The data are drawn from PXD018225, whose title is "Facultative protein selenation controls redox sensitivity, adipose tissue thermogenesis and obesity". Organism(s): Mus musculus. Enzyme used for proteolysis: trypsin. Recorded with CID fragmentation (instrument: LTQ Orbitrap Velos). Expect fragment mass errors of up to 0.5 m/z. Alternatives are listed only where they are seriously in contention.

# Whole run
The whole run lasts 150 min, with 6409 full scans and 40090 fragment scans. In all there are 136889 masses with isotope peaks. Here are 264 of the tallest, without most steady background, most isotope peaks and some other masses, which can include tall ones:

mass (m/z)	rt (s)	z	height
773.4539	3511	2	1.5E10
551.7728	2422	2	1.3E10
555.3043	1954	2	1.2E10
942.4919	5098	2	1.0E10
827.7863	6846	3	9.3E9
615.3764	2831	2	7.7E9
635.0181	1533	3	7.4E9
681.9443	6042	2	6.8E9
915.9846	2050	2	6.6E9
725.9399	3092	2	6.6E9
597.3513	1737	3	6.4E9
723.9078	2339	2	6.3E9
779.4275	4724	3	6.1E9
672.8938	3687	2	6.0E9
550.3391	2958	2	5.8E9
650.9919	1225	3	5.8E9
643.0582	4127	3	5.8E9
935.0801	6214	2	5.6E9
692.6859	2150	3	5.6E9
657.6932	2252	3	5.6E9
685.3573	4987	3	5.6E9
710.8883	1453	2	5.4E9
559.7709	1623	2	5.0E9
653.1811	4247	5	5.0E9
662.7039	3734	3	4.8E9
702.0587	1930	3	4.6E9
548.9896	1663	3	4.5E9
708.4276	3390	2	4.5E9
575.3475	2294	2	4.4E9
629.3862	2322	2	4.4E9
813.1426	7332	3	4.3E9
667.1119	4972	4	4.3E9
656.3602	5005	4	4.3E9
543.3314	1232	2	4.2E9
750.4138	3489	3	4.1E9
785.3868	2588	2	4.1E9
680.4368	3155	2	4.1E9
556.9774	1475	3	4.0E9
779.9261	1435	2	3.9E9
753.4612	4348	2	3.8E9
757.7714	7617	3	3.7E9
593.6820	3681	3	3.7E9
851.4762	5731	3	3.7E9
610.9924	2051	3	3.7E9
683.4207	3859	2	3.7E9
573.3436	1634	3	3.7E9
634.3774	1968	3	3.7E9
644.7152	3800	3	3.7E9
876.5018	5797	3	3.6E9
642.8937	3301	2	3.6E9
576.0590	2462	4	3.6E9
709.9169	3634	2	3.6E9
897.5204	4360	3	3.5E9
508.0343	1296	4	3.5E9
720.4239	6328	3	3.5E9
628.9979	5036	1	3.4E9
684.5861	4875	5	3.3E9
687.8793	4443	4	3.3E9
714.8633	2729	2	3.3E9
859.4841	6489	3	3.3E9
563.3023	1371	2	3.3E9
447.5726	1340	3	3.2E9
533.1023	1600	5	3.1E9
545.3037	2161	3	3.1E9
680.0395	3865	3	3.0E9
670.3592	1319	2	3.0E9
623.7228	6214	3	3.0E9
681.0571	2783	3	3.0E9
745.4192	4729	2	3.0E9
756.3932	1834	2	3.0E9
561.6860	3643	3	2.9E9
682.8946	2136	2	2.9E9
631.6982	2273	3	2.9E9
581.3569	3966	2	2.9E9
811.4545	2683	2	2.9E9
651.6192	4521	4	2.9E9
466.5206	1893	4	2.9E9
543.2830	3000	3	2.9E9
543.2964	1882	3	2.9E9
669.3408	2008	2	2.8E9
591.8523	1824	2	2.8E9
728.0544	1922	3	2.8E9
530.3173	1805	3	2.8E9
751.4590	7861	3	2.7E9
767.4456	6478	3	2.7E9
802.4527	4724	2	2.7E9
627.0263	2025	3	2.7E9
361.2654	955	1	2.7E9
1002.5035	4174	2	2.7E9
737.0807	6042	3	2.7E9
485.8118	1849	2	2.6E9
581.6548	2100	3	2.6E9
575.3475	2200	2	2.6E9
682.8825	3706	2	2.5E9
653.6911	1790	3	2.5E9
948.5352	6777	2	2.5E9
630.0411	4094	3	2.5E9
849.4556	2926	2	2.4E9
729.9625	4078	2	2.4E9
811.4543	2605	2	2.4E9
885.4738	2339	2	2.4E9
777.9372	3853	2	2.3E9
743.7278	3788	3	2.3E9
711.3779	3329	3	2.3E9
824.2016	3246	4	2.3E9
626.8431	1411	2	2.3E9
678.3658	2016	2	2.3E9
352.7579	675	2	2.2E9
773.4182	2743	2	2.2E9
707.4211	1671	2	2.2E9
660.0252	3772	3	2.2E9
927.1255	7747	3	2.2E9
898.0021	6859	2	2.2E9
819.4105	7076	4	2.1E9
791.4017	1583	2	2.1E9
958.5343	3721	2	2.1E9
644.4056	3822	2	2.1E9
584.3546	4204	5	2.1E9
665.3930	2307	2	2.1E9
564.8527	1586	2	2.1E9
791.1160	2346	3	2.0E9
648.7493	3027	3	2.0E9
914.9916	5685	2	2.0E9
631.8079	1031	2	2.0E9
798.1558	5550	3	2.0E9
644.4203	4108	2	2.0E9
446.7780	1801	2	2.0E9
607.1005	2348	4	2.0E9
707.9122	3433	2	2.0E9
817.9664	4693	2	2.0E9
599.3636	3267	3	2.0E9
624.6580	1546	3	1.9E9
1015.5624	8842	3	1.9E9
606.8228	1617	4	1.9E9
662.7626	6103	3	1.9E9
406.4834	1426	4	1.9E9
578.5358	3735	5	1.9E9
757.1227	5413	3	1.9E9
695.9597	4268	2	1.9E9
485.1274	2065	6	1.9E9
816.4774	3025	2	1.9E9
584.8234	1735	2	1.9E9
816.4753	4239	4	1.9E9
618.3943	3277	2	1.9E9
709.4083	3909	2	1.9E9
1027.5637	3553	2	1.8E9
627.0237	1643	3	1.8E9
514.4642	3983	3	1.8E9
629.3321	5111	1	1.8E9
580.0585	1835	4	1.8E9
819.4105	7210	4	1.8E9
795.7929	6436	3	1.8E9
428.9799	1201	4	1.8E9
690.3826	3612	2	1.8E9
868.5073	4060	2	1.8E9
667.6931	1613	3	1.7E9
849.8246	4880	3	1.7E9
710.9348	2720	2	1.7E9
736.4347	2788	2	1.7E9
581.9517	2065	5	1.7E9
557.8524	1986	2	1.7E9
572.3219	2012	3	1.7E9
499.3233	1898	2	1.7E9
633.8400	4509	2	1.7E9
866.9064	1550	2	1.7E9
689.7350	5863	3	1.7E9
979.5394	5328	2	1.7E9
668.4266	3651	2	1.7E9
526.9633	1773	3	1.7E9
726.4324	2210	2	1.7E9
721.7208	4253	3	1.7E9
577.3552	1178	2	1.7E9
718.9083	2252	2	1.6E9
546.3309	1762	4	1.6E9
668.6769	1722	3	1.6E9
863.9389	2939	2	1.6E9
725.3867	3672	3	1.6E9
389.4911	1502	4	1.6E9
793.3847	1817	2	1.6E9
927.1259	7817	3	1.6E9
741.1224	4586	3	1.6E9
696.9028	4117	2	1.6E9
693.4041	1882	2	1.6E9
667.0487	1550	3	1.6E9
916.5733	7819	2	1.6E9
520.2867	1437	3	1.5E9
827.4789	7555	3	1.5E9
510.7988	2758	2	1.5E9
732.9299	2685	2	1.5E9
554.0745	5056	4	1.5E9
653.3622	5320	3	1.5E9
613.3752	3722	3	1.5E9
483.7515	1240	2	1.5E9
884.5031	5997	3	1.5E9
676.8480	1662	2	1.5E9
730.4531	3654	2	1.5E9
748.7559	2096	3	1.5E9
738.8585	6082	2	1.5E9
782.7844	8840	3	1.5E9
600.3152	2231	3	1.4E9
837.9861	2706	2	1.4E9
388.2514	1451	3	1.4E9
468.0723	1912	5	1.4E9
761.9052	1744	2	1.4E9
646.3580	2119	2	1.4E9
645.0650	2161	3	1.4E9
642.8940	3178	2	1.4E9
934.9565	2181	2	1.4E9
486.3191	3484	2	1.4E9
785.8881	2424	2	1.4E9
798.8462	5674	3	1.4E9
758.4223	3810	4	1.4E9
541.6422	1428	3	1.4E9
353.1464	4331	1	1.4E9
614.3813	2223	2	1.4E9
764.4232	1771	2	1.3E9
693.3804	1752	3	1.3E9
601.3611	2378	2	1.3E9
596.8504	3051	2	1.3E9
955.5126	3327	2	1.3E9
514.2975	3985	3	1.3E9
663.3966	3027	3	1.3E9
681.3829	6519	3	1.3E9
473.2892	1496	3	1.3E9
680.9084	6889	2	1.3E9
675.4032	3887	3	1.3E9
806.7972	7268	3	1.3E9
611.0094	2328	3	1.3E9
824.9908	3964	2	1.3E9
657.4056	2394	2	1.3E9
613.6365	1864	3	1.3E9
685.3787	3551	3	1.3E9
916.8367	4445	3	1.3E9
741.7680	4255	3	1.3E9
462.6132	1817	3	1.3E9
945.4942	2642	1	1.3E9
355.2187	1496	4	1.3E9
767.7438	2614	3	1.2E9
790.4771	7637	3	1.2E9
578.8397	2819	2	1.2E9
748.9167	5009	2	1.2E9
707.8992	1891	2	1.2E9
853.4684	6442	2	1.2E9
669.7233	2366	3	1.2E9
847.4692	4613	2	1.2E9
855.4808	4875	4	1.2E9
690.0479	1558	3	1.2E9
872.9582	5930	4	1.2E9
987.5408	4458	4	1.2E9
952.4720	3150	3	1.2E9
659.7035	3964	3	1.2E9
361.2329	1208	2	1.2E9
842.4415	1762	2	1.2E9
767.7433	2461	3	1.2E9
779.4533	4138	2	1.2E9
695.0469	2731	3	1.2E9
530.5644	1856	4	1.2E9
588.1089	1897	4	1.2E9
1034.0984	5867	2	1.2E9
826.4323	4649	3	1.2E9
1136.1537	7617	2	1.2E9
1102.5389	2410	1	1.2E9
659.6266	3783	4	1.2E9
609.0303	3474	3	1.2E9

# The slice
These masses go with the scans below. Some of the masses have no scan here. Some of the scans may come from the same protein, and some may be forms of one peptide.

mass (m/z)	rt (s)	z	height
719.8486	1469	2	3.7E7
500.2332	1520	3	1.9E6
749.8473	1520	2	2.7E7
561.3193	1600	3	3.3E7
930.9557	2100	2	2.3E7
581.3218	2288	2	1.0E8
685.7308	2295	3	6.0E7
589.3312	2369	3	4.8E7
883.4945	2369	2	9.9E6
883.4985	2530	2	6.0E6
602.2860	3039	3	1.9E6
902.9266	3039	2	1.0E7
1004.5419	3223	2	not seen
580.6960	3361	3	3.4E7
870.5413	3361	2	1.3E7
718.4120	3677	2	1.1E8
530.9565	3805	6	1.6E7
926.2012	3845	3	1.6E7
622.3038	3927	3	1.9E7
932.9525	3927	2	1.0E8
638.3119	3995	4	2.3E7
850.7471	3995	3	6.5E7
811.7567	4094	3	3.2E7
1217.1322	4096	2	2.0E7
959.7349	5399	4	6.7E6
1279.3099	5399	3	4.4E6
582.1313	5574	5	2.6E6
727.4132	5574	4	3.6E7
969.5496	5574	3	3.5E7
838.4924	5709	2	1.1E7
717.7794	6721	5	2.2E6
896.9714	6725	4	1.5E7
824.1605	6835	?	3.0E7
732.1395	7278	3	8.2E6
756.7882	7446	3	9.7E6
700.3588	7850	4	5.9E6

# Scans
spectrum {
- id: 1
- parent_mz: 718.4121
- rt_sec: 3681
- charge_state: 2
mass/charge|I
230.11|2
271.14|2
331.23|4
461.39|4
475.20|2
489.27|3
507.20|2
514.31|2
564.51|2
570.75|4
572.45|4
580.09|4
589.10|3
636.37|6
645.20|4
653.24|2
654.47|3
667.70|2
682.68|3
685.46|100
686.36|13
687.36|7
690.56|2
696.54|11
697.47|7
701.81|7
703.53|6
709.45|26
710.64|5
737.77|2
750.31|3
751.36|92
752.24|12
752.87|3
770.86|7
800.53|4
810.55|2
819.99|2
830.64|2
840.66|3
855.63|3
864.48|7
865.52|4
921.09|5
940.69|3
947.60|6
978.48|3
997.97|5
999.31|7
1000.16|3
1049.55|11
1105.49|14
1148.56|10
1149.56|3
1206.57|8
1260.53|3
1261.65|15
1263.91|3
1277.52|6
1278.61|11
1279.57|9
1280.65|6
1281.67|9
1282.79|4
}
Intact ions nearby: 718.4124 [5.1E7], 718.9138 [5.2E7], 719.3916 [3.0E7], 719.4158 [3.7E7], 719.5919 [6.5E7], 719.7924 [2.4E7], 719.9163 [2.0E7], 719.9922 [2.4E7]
Match: [TMT6plex]-TGTFDLGQVIR (confidence 0.99)
Annotation: y2-NH3 = 271.14, b1 = 331.23, a3 = 461.39, b3 = 489.27, y5 = 572.45, b4 = 636.37, y6 = 685.46, y6 iso1 = 686.36, p-H2O^2+ = 709.45, b5 = 751.36, b5 iso1 = 752.24, y7 = 800.53, b6 = 864.48, b6 iso1 = 865.52, y8 = 947.60, b8 = 1049.55, y10 = 1105.49, b9 = 1148.56, b9 iso1 = 1149.56, b10 = 1261.65

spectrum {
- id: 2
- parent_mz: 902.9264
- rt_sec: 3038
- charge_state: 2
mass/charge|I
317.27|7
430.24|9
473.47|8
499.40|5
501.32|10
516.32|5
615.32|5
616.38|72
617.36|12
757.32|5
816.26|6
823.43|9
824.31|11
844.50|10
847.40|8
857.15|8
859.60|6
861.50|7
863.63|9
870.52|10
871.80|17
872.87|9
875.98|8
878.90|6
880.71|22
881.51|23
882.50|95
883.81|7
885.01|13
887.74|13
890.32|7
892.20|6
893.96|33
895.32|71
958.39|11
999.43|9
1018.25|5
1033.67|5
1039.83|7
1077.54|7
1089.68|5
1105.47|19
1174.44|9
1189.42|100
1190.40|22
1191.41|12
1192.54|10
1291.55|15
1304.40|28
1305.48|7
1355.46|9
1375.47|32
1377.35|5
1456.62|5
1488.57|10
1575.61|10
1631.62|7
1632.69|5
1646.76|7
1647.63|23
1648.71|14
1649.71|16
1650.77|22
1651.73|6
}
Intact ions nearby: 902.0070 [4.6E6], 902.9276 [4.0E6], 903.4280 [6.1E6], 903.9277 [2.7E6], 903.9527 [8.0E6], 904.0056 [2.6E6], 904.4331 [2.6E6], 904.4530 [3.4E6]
Match: [TMT6plex]-SLADC[Nethylmaleimide]NFSYTSSR (confidence 0.99)
Annotation: b1 = 317.27, b2 = 430.24, b3 = 501.32, b4 = 616.38, b4 iso1 = 617.36, a5 = 816.26, b5 = 844.50, y7 = 847.40, p-H2O^2+ = 893.96, b6 = 958.39, a7 = 1077.54, b7 = 1105.47, b8-H2O = 1174.44, y9 = 1189.42, y9 iso1 = 1190.40, b8 = 1192.54, y10 = 1304.40, y10 iso1 = 1305.48, b9 = 1355.46, y11 = 1375.47, b10 = 1456.62, y12 = 1488.57

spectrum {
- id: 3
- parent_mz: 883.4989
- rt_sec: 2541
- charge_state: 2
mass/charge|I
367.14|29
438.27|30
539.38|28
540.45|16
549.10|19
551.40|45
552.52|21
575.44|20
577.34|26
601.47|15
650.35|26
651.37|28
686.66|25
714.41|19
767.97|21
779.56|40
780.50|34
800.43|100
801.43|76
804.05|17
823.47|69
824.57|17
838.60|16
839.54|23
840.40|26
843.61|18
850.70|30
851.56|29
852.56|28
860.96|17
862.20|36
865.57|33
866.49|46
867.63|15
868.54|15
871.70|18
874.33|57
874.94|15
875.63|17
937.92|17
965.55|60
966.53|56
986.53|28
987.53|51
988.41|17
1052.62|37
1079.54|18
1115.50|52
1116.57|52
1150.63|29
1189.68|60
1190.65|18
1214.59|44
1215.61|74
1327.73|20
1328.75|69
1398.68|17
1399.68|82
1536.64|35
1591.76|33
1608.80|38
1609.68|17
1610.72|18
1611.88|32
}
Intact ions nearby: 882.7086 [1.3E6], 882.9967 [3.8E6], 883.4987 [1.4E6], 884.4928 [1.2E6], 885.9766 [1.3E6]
Match: [TMT6plex]-HALVEADIAIQAER at M+1 (confidence 0.90)
Annotation: b1 = 367.14, b2 = 438.27, b3 = 551.40, b3 iso1 = 552.52, b9^2+ = 575.44, b4 = 650.35, b5 = 779.56, y7 = 800.43, p-H2O^2+ = 874.33, p-NH3^2+ = 874.94, b7 = 965.55, y9 = 986.53, y10 = 1115.50, y11 = 1214.59, y12 = 1327.73, y13 = 1398.68

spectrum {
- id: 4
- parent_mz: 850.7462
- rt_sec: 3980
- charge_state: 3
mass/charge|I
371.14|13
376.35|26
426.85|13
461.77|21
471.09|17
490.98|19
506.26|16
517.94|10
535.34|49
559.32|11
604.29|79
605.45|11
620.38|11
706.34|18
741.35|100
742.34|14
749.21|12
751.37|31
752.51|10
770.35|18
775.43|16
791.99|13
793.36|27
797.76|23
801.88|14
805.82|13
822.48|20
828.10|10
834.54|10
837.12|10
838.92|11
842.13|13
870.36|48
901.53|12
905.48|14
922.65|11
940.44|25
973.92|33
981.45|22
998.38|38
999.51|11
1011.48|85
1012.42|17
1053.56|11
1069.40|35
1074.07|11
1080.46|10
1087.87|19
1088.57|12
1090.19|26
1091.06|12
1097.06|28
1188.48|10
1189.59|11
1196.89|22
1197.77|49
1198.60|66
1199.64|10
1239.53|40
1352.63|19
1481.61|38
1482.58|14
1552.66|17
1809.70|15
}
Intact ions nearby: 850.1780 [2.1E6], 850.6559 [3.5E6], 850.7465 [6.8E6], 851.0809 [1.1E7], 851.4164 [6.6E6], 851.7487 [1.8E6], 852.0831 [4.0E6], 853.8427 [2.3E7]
Match: [TMT6plex]-QSNFSFAC[Nethylmaleimide]LEAQEHC[Nethylmaleimide]K[TMT6plex] (confidence 0.99)
Annotation: y3^2+ = 371.14, y1 = 376.35, b7^2+ = 506.26, y6^2+ = 535.34, b3 = 559.32, y2 = 604.29, y2 iso1 = 605.45, b8^2+ = 620.38, b4 = 706.34, y3 = 741.35, y3 iso1 = 742.34, y9^2+ = 770.35, b5-H2O = 775.43, b5 = 793.36, y10^2+ = 805.82, y4 = 870.36, b13^2+ = 905.48, b6 = 940.44, b14^2+ = 973.92, y5-NH3 = 981.45, y5 = 998.38, y5 iso1 = 999.51, b7 = 1011.48, b7 iso1 = 1012.42, y14^2+ = 1053.56, y6 = 1069.40, b15^2+ or y15-H2O^2+ = 1087.87, y15^2+ = 1097.06, y7 = 1198.60, y7 iso1 = 1199.64, b8 = 1239.53, b9 = 1352.63, b10 = 1481.61, b10 iso1 = 1482.58, b11 = 1552.66, b13 = 1809.70

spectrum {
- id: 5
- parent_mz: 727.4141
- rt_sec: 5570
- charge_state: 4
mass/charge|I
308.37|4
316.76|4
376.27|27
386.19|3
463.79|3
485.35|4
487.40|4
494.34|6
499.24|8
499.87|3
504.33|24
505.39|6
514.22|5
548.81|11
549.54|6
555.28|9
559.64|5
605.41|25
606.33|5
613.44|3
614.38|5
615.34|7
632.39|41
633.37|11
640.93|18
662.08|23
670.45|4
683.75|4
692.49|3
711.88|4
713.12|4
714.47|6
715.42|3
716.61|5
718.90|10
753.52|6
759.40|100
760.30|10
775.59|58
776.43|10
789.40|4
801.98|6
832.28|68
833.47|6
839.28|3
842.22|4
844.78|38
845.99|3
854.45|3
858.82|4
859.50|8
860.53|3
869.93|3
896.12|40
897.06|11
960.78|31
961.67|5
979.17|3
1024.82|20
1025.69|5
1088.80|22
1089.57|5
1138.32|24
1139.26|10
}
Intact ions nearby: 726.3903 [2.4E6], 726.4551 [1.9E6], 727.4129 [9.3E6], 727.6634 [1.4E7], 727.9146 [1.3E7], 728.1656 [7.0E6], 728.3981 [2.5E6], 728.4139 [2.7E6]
Match: [TMT6plex]-AEMLDHAVLLQVIQEQQVQQK[TMT6plex] (confidence 0.99)
Annotation: y1 = 376.27, y2 = 504.33, y2 iso1 = 505.39, b8^2+ = 548.81, b9^2+ = 605.41, y3-NH3 = 615.34, y3 = 632.39, y3 iso1 = 633.37, b10^2+ = 662.08, y4-NH3 = 714.47, y4-NH3 iso1 = 715.42, b12^2+ = 775.59, b5 = 789.40, b13^2+ = 832.28, y5 = 859.50, y5 iso1 = 860.53, b14^2+ = 896.12, b15^2+ = 960.78, b16^2+ = 1024.82, b17^2+ = 1088.80, b18^2+ = 1138.32

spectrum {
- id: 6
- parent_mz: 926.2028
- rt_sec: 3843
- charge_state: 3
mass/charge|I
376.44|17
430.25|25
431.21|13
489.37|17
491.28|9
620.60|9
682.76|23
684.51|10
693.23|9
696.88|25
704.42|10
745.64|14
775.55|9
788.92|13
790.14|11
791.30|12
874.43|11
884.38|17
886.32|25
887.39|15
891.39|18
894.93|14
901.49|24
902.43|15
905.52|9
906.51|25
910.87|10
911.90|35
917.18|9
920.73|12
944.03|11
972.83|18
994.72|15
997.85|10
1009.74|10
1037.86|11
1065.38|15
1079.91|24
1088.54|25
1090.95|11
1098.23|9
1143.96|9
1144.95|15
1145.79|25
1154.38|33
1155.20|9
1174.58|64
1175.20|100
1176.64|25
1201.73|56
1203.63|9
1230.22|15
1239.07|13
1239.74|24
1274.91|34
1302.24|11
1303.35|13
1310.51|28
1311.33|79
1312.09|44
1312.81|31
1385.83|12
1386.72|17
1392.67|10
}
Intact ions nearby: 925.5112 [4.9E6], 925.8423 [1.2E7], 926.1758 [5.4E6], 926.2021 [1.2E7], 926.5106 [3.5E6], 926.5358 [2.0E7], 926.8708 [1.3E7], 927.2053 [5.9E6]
Match: [TMT6plex]-AEPAFRPPPQAPSPVNTSTLLK[TMT6plex] (confidence 0.99)
Annotation: y1 = 376.44, b2 = 430.25, y2 = 489.37, b11^2+ = 696.88, b13^2+ = 788.92, b6-NH3 = 884.38, y6 = 891.39, b6 = 901.49, b6 iso1 = 902.43, b18^2+ = 1037.86, b19^2+ = 1088.54, b20^2+ = 1144.95, y20^2+ or b9-H2O = 1174.58, y9 = 1201.73, y21^2+ = 1239.07, y11 = 1385.83

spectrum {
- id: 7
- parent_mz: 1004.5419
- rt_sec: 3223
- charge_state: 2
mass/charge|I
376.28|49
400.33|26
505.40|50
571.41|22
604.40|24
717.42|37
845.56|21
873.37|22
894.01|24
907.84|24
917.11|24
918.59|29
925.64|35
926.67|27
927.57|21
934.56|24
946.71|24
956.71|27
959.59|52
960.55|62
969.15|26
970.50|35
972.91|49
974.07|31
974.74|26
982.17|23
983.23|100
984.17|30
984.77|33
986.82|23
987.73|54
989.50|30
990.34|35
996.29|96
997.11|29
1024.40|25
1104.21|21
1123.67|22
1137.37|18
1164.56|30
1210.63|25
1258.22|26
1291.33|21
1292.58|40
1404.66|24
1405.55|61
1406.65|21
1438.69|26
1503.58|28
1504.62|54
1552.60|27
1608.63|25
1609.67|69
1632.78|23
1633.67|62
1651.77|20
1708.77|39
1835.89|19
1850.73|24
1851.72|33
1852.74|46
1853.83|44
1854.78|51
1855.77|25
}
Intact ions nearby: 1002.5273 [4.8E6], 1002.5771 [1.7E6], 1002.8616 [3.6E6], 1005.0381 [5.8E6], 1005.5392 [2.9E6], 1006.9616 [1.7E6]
Match: [TMT6plex]-AVGNC[Nethylmaleimide]SYNQLVEK[TMT6plex] (confidence 0.90)
Annotation: y1 = 376.28, b2 = 400.33, y2 = 505.40, b4 = 571.41, y3 = 604.40, y4 = 717.42, y5 = 845.56, y6 = 959.59, b10 = 1404.66, b11 = 1503.58, y11 = 1608.63, b12 = 1632.78

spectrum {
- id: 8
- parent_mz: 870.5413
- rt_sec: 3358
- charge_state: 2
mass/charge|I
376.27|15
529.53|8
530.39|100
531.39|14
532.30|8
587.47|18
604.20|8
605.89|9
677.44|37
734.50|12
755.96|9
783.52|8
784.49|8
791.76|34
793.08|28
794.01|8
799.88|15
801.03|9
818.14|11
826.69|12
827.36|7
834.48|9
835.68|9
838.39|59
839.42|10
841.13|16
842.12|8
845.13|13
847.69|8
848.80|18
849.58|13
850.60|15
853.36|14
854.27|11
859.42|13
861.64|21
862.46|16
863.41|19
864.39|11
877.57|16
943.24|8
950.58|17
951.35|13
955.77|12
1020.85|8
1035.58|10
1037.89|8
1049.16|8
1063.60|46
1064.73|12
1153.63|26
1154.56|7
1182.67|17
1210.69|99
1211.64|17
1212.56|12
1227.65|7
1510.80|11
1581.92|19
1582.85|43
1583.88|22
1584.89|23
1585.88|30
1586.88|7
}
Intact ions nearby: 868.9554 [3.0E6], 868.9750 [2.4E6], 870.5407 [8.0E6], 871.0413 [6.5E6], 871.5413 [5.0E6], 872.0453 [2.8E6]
Match: [TMT6plex]-K[TMT6plex]FESLFPGK[TMT6plex] (confidence 0.99)
Annotation: y1 = 376.27, y3 = 530.39, y3 iso1 = 531.39, b1 = 587.47, b6^2+ = 605.89, y4 = 677.44, b2 = 734.50, p-H2O^2+ = 861.64, b3 = 863.41, b3 iso1 = 864.39, y6 = 877.57, b4 = 950.58, b5 = 1063.60, b5 iso1 = 1064.73, y8 = 1153.63, y8 iso1 = 1154.56, b6 = 1210.69, b6 iso1 = 1211.64

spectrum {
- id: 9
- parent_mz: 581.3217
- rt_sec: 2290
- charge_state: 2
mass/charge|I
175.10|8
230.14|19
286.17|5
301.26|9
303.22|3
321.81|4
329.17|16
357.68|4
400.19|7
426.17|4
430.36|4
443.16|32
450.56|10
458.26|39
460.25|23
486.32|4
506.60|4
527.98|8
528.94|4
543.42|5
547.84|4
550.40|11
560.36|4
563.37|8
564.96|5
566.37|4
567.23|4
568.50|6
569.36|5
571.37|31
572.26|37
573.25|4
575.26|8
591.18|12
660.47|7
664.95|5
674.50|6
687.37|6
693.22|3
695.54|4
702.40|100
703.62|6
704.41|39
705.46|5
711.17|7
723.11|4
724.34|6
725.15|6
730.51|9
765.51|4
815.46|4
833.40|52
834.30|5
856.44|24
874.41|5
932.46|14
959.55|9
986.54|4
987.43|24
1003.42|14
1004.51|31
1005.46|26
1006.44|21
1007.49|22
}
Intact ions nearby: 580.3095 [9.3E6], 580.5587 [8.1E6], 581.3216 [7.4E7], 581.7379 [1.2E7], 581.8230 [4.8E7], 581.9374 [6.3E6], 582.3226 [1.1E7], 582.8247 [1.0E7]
Match: [TMT6plex]-VELMPGMR (confidence 0.99)
Annotation: y1 = 175.10, a1 = 301.26, b1 = 329.17, a2 = 430.36, y4-NH3 = 443.16, b2 = 458.26, y4 = 460.25, a3 = 543.42, b3 = 571.37, p-H2O^2+ = 572.26, y5 = 591.18, y6-NH3 = 687.37, b4 = 702.40, y6 = 704.41, y6 iso1 = 705.46, y7-H2O = 815.46, y7 = 833.40, y7 iso1 = 834.30, b6 = 856.44, a7 = 959.55, b7 = 987.43

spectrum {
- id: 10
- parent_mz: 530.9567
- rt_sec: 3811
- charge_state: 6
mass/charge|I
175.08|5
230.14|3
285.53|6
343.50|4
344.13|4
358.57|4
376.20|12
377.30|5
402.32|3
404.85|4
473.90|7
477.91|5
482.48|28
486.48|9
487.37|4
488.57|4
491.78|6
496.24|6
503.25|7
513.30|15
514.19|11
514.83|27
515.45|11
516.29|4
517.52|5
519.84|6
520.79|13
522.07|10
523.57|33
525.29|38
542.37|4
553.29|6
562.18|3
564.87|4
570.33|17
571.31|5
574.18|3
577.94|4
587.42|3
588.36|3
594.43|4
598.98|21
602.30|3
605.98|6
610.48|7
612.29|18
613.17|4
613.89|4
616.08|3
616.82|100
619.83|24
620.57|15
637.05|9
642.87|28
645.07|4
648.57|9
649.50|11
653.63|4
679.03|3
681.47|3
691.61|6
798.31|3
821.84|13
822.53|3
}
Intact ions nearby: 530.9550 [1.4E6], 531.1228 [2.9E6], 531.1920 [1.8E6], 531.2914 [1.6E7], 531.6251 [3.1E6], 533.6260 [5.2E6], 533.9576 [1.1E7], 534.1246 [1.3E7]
Match: unidentified

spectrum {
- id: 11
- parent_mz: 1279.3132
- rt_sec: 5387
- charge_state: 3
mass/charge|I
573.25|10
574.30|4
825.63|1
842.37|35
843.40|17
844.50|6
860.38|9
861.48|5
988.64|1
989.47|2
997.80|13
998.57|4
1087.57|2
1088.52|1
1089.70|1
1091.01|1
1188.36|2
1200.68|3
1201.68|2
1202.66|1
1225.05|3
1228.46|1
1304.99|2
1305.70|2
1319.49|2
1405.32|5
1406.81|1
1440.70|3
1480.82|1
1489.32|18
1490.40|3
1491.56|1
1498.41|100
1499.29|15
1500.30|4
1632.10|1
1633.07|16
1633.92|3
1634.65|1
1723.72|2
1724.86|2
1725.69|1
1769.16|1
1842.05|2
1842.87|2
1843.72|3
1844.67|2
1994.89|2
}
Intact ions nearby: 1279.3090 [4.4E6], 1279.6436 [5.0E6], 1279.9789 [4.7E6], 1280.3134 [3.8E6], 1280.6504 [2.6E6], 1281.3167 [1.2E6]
Match: [TMT6plex]-ATGSAQDGAVIAPSRPLGDALTLSEAEADPGDGLC[Nethylmaleimide]R (confidence 0.90)
Annotation: y4 = 573.25, y4 iso1 = 574.30, y7 = 842.37, b7 = 860.38, b7 iso1 = 861.48, b19^2+ = 997.80, b10 = 1087.57, b10 iso1 = 1088.52, b11 = 1200.68, b11 iso1 = 1201.68, b25^2+ = 1304.99, b28^2+ = 1440.70, y17 = 1842.87, y17 iso1 = 1843.72

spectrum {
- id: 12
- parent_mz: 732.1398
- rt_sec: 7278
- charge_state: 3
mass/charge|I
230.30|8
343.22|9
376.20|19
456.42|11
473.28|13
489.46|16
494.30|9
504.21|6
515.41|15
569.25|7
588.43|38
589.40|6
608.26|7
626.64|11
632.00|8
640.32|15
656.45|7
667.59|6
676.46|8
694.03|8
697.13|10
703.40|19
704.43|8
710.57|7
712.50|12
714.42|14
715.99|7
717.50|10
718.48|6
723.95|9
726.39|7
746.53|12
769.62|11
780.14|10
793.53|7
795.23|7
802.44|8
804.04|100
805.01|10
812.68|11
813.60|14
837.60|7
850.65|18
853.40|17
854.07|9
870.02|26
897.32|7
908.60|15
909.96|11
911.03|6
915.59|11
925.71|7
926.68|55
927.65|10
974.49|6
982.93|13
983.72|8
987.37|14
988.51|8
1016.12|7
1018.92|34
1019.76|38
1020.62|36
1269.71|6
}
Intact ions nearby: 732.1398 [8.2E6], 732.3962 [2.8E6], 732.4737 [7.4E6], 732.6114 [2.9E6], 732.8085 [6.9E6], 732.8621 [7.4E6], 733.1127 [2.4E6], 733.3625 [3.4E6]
Match: [TMT6plex]-ILISLRPQELVDVIK[TMT6plex] (confidence 0.99)
Annotation: b1 = 343.22, y1 = 376.20, b2 = 456.42, y2 = 489.46, b3 = 569.25, y3 = 588.43, y3 iso1 = 589.40, b9^2+ = 640.32, b4 = 656.45, b10^2+ = 697.13, y4 = 703.40, y4 iso1 = 704.43, p-H2O^3+ = 726.39, b11^2+ = 746.53, b5 = 769.62, y5 = 802.44, b12^2+ = 804.04, y12^2+ = 813.60, b13^2+ = 853.40, y13^2+ = 870.02, b6-NH3 = 908.60, b14^2+ = 909.96, y6 = 915.59, b6 = 925.71, y14^2+ = 926.68, y9 = 1269.71

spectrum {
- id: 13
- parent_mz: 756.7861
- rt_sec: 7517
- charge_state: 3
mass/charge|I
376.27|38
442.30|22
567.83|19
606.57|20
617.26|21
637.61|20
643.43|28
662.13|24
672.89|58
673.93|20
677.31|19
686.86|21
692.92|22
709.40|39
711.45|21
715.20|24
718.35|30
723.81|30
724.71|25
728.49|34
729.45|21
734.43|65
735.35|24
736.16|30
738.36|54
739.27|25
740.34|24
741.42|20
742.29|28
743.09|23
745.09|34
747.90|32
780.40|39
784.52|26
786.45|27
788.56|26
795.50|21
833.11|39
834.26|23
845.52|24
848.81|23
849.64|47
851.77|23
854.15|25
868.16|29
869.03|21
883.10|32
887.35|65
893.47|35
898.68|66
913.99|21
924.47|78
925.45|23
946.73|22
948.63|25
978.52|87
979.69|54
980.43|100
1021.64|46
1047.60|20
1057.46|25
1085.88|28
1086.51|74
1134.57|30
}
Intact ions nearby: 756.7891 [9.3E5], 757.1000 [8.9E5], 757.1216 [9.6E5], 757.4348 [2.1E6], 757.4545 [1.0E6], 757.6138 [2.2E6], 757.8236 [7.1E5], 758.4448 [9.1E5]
Match: [TMT6plex]-VLPAQGEPLIQLAHNLGLR (confidence 0.99)
Annotation: b2 = 442.30, y10^2+ or b9^2+ = 567.83, y12^2+ = 672.89, y6 = 709.40, b5 = 738.36, b5 iso1 = 739.27, b12^2+ = 745.09, y7 = 780.40, b6 = 795.50, b14^2+ = 848.81, y8 = 893.47, y17^2+ = 913.99, b7 = 924.47, b7 iso1 = 925.45, y9 or b8 = 1021.64, b18^2+ = 1047.60, y10 or b9 = 1134.57

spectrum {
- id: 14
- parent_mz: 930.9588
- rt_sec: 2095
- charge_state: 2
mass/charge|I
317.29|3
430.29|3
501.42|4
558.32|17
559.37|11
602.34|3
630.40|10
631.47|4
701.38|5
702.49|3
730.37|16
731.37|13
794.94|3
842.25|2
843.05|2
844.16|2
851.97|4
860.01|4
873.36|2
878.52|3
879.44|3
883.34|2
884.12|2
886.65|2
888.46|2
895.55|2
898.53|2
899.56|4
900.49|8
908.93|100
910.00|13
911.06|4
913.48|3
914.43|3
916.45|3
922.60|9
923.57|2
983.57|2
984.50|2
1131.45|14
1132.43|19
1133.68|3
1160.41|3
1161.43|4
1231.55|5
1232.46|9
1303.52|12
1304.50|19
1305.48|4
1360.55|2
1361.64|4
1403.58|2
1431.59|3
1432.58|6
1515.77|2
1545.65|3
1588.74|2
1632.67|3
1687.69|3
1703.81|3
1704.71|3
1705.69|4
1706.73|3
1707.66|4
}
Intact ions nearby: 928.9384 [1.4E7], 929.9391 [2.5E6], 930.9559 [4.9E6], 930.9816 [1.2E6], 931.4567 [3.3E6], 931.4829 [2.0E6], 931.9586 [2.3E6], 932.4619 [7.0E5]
Match: [TMT6plex]-SLAEAC[Nethylmaleimide]SDGDVNAVR (confidence 0.99)
Annotation: b1 = 317.29, b2 = 430.29, b3 = 501.42, y5 = 558.32, a4 = 602.34, b4 = 630.40, b4 iso1 = 631.47, b5 = 701.38, b5 iso1 = 702.49, y7 = 730.37, b8 = 1131.45, y10 = 1160.41, y11 = 1231.55, b10 = 1303.52, y12 = 1360.55, y13 = 1431.59

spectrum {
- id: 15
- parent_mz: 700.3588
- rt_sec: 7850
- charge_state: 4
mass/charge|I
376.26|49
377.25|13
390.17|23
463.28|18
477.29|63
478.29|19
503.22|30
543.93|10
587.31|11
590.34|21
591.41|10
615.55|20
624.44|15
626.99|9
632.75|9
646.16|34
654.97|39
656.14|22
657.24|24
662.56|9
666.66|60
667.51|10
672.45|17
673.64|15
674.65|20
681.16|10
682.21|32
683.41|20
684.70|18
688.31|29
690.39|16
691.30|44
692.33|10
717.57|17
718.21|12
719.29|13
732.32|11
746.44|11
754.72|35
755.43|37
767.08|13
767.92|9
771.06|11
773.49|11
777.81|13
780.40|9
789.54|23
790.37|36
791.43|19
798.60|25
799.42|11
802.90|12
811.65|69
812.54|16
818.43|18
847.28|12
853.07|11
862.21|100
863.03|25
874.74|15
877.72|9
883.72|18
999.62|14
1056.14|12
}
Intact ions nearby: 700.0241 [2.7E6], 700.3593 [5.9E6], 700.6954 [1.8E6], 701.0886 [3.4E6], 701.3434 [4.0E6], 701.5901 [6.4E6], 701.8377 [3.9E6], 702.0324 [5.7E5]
Match: not identified

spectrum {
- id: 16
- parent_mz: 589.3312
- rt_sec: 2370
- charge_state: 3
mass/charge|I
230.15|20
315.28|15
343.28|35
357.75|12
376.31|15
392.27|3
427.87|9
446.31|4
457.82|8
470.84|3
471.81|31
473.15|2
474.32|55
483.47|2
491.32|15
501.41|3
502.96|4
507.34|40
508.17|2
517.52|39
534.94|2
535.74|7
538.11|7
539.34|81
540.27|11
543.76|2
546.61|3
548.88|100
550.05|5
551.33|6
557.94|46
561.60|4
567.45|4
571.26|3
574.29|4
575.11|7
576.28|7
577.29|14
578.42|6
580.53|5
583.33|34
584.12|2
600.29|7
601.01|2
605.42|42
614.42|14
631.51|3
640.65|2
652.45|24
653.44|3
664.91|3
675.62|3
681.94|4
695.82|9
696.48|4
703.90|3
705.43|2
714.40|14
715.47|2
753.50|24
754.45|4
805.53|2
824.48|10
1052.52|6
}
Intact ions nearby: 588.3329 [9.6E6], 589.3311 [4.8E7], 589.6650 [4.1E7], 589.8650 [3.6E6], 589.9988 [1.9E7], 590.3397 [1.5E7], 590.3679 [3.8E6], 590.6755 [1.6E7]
Match: [TMT6plex]-TFVHC[Nethylmaleimide]ATIYK[TMT6plex] (confidence 0.99)
Annotation: b4^2+ = 357.75, y1 = 376.31, b5^2+ = 471.81, b6^2+ = 507.34, y2 = 539.34, y2 iso1 = 540.27, b7-H2O^2+ = 548.88, b7^2+ = 557.94, b3 = 577.29, b3 iso1 = 578.42, p-H2O^3+ = 583.33, b8-H2O^2+ = 605.42, b8^2+ = 614.42, y3 = 652.45, y3 iso1 = 653.44, b9^2+ = 695.82, b4 = 714.40, b4 iso1 = 715.47, y4 = 753.50, y4 iso1 = 754.45, y5 = 824.48, y6 = 1052.52

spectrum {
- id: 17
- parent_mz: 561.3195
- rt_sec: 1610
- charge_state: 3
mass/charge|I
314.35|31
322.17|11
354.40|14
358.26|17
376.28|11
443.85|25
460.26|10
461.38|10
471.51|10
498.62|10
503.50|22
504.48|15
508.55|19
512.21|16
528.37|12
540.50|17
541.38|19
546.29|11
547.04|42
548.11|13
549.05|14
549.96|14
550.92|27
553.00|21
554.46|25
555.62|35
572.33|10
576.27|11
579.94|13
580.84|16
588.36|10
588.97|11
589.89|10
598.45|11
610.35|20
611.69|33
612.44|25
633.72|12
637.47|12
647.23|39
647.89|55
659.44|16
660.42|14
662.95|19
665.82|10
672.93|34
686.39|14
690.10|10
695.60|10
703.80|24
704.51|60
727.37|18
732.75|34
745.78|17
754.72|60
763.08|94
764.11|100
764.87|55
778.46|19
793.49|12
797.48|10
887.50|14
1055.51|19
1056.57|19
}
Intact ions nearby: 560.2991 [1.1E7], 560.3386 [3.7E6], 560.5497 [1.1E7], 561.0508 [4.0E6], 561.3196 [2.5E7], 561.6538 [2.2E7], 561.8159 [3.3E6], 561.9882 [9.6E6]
Match: [TMT6plex]-QLRPAC[Nethylmaleimide]AQALTR (confidence 0.99)
Annotation: b3^2+ = 314.35, b1 = 358.26, y4 = 460.26, b6^2+ = 512.21, y9^2+ = 528.37, p-H2O^3+ = 555.62, y5 = 588.36, b3-NH3 = 610.35, b8^2+ = 611.69, b9^2+ = 647.23, y6 = 659.44, y11^2+ = 662.95, b10^2+ = 703.80, b11^2+ = 754.72, b5-NH3 = 778.46, y7 = 887.50, y9 = 1055.51

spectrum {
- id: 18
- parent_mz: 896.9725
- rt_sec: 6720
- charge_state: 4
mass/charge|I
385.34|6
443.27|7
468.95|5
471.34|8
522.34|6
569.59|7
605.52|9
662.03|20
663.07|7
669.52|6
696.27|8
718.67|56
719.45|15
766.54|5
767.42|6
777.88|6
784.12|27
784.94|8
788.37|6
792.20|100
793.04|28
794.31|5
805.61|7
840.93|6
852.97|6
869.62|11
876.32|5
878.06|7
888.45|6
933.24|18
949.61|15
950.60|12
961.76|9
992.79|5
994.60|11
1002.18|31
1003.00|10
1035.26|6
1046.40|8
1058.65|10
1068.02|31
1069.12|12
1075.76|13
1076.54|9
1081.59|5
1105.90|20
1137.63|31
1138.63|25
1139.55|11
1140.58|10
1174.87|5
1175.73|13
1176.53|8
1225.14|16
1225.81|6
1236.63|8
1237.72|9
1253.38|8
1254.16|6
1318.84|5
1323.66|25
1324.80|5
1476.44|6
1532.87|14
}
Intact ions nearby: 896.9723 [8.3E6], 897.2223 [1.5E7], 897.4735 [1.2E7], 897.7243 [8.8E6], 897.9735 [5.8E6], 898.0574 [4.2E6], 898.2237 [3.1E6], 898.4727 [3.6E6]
Match: [TMT6plex]-RPPSQC[Nethylmaleimide]SVLLFPGQGC[Nethylmaleimide]QAVGMGSGLLHLPR (confidence 0.99)
Annotation: y3 = 385.34, y4 = 522.34, y11^2+ = 569.59, b8^2+ = 605.52, b9^2+ = 662.03, b10^2+ or y14^2+ = 718.67, b11^2+ = 792.20, y7 = 805.61, b14^2+ = 933.24, y9 = 949.61, b15^2+ = 961.76, y19^2+ = 1002.18, b27^3+ = 1068.02, y20^2+ or b16^2+ = 1075.76, y11 = 1137.63, y11 iso1 = 1138.63, y12 = 1236.63, b20^2+ = 1253.38, b21^2+ = 1318.84

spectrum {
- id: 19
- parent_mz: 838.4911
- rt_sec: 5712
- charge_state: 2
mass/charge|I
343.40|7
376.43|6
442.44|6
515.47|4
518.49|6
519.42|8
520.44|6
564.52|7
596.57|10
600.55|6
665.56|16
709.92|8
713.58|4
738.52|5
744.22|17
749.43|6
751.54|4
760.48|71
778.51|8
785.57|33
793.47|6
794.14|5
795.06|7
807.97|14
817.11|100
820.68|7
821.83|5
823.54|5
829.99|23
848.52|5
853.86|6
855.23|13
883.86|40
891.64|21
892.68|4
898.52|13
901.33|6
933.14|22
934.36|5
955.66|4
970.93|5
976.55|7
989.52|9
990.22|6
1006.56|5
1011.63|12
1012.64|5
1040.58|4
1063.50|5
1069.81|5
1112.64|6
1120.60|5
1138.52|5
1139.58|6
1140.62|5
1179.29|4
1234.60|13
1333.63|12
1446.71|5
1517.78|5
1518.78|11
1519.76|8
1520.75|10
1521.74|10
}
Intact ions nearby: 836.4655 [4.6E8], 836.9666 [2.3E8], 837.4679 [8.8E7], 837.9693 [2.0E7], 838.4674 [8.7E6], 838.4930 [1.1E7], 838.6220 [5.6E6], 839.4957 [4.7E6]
Match: [TMT6plex]-LVC[Nethylmaleimide]DLITSTK[TMT6plex] (confidence 0.99)
Annotation: b1 = 343.40, y1 = 376.43, b2 = 442.44, y3 = 564.52, y4 = 665.56, y5-H2O = 760.48, y5 = 778.51, b4 = 785.57, y6 = 891.64, y6 iso1 = 892.68, b5 = 898.52, y7-NH3 = 989.52, y7 = 1006.56, b6 = 1011.63, b6 iso1 = 1012.64, b7 = 1112.64, y8 = 1234.60, y9 = 1333.63

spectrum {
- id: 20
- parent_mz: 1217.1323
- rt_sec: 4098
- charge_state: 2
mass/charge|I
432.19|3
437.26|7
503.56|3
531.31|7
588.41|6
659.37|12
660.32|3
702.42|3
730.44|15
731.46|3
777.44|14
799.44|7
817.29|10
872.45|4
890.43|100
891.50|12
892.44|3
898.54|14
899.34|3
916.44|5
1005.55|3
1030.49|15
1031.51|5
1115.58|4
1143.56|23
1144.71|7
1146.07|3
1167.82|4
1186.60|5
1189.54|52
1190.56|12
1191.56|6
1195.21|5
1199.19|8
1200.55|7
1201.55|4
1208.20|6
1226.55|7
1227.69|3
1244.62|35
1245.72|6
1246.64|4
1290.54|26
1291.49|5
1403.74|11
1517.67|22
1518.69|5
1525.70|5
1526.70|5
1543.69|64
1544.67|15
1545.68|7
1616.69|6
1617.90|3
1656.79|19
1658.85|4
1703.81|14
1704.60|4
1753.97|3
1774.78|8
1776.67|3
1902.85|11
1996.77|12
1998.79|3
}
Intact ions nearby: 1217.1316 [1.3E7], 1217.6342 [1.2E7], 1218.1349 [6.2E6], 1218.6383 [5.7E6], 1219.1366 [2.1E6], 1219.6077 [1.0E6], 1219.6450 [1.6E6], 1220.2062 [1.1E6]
Match: [TMT6plex]-DSVGAASVNLTPSDLPQDVYR (confidence 0.99)
Annotation: b2 = 432.19, y3 = 437.26, b3 = 531.31, b4 = 588.41, b5 = 659.37, b5 iso1 = 660.32, b6 = 730.44, b6 iso1 = 731.46, y6 = 777.44, b7-H2O = 799.44, b7 = 817.29, y7-H2O = 872.45, y7 = 890.43, y7 iso1 = 891.50, b8-H2O = 898.54, b8-H2O iso1 = 899.34, b8 = 916.44, y8 = 1005.55, b9 = 1030.49, b9 iso1 = 1031.51, a10 = 1115.58, b10 = 1143.56, b10 iso1 = 1144.71, y10 = 1189.54, y10 iso1 = 1190.56, p-H2O^2+ = 1208.20, b11-H2O = 1226.55, b11 = 1244.62, b11 iso1 = 1245.72, y11 = 1290.54, y11 iso1 = 1291.49, y12 = 1403.74, y13 = 1517.67, y13 iso1 = 1518.69, b14-H2O = 1525.70, b14-NH3 = 1526.70, b14 = 1543.69, b14 iso1 = 1544.67, y14 = 1616.69, b15 = 1656.79, y15 = 1703.81, b16 = 1753.97, y16 = 1774.78, y18 = 1902.85, b18 = 1996.77

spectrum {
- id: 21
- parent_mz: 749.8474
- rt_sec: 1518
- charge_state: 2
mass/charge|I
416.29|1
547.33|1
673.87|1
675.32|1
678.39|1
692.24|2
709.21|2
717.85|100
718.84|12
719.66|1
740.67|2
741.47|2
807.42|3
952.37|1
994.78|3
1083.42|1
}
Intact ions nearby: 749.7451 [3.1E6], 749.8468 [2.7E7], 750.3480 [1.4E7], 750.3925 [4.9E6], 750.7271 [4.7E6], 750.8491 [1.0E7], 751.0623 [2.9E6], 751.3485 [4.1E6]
Match: [TMT6plex]-WMMEQQM[Oxidation]NR (confidence 0.90)
Annotation: b1 = 416.29, b3 = 678.39, b4 = 807.42

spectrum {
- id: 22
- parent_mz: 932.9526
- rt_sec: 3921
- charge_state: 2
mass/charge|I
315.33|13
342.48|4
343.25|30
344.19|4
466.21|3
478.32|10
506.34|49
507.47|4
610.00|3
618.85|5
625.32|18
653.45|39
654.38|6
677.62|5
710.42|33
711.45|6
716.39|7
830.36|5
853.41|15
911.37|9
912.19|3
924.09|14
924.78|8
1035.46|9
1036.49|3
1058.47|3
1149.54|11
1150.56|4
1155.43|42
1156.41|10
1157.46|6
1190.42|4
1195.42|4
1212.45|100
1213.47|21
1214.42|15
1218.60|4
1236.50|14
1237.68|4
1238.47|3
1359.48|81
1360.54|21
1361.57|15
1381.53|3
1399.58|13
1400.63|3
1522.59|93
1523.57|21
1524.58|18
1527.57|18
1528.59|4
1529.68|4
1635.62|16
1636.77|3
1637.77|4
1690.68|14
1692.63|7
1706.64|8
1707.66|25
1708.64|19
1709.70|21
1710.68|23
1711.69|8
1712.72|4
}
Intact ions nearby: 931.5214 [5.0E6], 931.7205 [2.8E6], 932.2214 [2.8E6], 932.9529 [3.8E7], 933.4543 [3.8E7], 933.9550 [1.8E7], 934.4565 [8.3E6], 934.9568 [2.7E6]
Match: [TMT6plex]-LYFGPC[Nethylmaleimide]NSYQYR (confidence 0.99)
Annotation: a1 = 315.33, b1 = 343.25, y3 = 466.21, a2 = 478.32, b2 = 506.34, b2 iso1 = 507.47, a3 = 625.32, b3 = 653.45, b3 iso1 = 654.38, b4 = 710.42, b4 iso1 = 711.45, y5 = 716.39, y6 = 830.36, p-H2O^2+ = 924.09, b6 = 1035.46, b6 iso1 = 1036.49, y7 = 1058.47, b7 = 1149.54, b7 iso1 = 1150.56, y8 = 1155.43, y8 iso1 = 1156.41, y9-NH3 = 1195.42, y9 = 1212.45, y9 iso1 = 1213.47, b8-H2O = 1218.60, b8 = 1236.50, b8 iso1 = 1237.68, y10 = 1359.48, y10 iso1 = 1360.54, b9-H2O = 1381.53, b9 = 1399.58, b9 iso1 = 1400.63, y11 = 1522.59, y11 iso1 = 1523.57, b10 = 1527.57, b10 iso1 = 1528.59, b11 = 1690.68

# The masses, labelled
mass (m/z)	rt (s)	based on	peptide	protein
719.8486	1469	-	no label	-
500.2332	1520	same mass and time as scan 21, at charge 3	[TMT6plex]-WMMEQQM[Oxidation]NR	Fmo2
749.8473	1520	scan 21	[TMT6plex]-WMMEQQM[Oxidation]NR	Fmo2
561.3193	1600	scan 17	[TMT6plex]-QLRPAC[Nethylmaleimide]AQALTR	Rhot2
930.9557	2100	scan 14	[TMT6plex]-SLAEAC[Nethylmaleimide]SDGDVNAVR	Ankhd1
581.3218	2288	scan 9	[TMT6plex]-VELMPGMR	Flii
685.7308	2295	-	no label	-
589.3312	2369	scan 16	[TMT6plex]-TFVHC[Nethylmaleimide]ATIYK[TMT6plex]	Rhot2
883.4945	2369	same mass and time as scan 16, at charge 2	[TMT6plex]-TFVHC[Nethylmaleimide]ATIYK[TMT6plex]	Rhot2
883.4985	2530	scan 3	[TMT6plex]-HALVEADIAIQAER at M+1	Sptbn1
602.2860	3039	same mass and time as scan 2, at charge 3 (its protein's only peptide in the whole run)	[TMT6plex]-SLADC[Nethylmaleimide]NFSYTSSR	Rictor (rests on one peptide)
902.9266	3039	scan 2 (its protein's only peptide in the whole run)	[TMT6plex]-SLADC[Nethylmaleimide]NFSYTSSR	Rictor (rests on one peptide)
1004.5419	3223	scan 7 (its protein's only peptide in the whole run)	[TMT6plex]-AVGNC[Nethylmaleimide]SYNQLVEK[TMT6plex]	Mindy2 (rests on one peptide)
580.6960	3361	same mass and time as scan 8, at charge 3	[TMT6plex]-K[TMT6plex]FESLFPGK[TMT6plex]	Flii
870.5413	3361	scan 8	[TMT6plex]-K[TMT6plex]FESLFPGK[TMT6plex]	Flii
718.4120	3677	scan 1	[TMT6plex]-TGTFDLGQVIR	Polrmt
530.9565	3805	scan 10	no label	-
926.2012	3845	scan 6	[TMT6plex]-AEPAFRPPPQAPSPVNTSTLLK[TMT6plex]	Polrmt
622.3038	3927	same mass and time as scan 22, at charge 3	[TMT6plex]-LYFGPC[Nethylmaleimide]NSYQYR	Fmo2
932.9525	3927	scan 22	[TMT6plex]-LYFGPC[Nethylmaleimide]NSYQYR	Fmo2
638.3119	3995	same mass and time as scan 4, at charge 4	[TMT6plex]-QSNFSFAC[Nethylmaleimide]LEAQEHC[Nethylmaleimide]K[TMT6plex]	Mcat
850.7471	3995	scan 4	[TMT6plex]-QSNFSFAC[Nethylmaleimide]LEAQEHC[Nethylmaleimide]K[TMT6plex]	Mcat
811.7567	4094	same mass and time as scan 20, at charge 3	[TMT6plex]-DSVGAASVNLTPSDLPQDVYR	Polrmt
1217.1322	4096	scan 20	[TMT6plex]-DSVGAASVNLTPSDLPQDVYR	Polrmt
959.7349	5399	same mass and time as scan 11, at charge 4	[TMT6plex]-ATGSAQDGAVIAPSRPLGDALTLSEAEADPGDGLC[Nethylmaleimide]R	Arhgef12
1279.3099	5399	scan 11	[TMT6plex]-ATGSAQDGAVIAPSRPLGDALTLSEAEADPGDGLC[Nethylmaleimide]R	Arhgef12
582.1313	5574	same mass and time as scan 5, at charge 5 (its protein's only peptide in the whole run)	[TMT6plex]-AEMLDHAVLLQVIQEQQVQQK[TMT6plex]	Slc38a10 (rests on one peptide)
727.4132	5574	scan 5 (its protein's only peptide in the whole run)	[TMT6plex]-AEMLDHAVLLQVIQEQQVQQK[TMT6plex]	Slc38a10 (rests on one peptide)
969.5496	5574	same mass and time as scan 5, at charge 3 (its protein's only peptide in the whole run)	[TMT6plex]-AEMLDHAVLLQVIQEQQVQQK[TMT6plex]	Slc38a10 (rests on one peptide)
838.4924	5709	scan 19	[TMT6plex]-LVC[Nethylmaleimide]DLITSTK[TMT6plex]	Itpr3
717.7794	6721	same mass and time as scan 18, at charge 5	[TMT6plex]-RPPSQC[Nethylmaleimide]SVLLFPGQGC[Nethylmaleimide]QAVGMGSGLLHLPR	Mcat
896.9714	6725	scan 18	[TMT6plex]-RPPSQC[Nethylmaleimide]SVLLFPGQGC[Nethylmaleimide]QAVGMGSGLLHLPR	Mcat
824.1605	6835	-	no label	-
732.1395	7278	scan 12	[TMT6plex]-ILISLRPQELVDVIK[TMT6plex]	Itpr3
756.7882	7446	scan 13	[TMT6plex]-VLPAQGEPLIQLAHNLGLR	Polrmt
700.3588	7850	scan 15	no label	-

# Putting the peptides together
- Scans 1, 6, 13 and 20: 4 peptides of DNA-directed RNA polymerase, mitochondrial (Polrmt, Q8BKF1). These scans cover residues 326-347, 461-479, 908-928 and 1191-1201 of its 1207 residues.
- Scans 4 and 18: 2 peptides of Malonyl-CoA-acyl carrier protein transacylase, mitochondrial (Mcat, Q8R3F5). These scans cover residues 55-84 and 199-214 of its 381 residues.
- Scans 8 and 9: 2 peptides of Protein flightless-1 homolog (Flii, Q9JJ28). These scans cover residues 757-764 and 1009-1017 of its 1271 residues.
- Scans 12 and 19: 2 peptides of Inositol 1,4,5-trisphosphate-gated calcium channel ITPR3 (Itpr3, P70227). These scans cover residues 1736-1745 and 2015-2029 of its 2670 residues.
- Scans 16 and 17: 2 peptides of Mitochondrial Rho GTPase 2 (Rhot2, Q8JZN7). These scans cover residues 180-191 and 502-511 of its 620 residues.
- Scans 21 and 22: 2 peptides of Dimethylaniline monooxygenase [N-oxide-forming] 2 (Fmo2, Q8K2I3). These scans cover residues 254-262 and 463-474 of its 535 residues.